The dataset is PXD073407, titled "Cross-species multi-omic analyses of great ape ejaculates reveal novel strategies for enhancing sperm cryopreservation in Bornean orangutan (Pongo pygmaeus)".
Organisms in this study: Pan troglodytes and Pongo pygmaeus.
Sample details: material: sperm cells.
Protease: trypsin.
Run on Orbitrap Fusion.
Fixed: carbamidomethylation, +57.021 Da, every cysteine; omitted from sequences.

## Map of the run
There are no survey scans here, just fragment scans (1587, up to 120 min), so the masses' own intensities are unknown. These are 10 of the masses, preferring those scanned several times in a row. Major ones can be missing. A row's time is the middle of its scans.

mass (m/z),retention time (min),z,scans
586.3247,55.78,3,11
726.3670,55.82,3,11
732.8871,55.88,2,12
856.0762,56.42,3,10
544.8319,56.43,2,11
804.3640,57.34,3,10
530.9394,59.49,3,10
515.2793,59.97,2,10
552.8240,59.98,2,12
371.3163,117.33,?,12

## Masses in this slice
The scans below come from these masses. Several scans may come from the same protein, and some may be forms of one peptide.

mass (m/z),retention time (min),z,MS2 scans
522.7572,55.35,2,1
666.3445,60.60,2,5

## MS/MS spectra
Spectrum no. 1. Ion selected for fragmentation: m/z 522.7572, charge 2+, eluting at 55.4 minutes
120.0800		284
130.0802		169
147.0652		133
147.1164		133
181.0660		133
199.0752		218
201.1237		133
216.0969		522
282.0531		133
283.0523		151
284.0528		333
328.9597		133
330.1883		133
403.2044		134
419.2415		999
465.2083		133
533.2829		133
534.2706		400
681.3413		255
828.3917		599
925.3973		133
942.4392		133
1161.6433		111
Peptide candidates:
1. TNFFSNWK isolated at M+1, 99%
Matched peaks: Imm-F = 120.0800 | b2-NH3 = 199.0752 | b2 = 216.0969 | y4 = 534.2706 | y5 = 681.3413 | y6 = 828.3917 | y7 = 942.4392

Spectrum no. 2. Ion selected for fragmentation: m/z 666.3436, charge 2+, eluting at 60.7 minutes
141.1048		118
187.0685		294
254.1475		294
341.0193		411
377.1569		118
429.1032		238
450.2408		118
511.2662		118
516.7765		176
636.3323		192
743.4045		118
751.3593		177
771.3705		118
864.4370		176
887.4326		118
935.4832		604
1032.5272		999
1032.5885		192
Peptide candidates:
1. EGIPALDNFLDK, 98%
Matched peaks: b2 = 187.0685 | b5-H2O = 450.2408 | y9++ = 516.7765 | y5 = 636.3323 | y6 = 751.3593 | y7 = 864.4370 | y8 = 935.4832 | y9 = 1032.5272

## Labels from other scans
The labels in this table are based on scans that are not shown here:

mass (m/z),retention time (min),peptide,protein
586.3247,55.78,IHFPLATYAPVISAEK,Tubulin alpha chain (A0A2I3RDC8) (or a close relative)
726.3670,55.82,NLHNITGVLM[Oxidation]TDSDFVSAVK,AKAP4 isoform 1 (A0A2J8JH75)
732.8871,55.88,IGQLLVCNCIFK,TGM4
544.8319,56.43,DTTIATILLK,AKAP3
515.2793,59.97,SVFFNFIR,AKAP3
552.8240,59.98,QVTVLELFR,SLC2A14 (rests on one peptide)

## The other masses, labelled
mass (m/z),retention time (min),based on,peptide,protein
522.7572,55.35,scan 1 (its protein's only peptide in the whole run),TNFFSNWK isolated at M+1,DECR1 isoform 2 (A0A2J8PLG0) (rests on one peptide)
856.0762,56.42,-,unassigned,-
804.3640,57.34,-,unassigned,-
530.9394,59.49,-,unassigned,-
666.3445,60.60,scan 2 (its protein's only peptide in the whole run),EGIPALDNFLDK,Elongation factor 2 (A0A6D2XUM6) (rests on one peptide)
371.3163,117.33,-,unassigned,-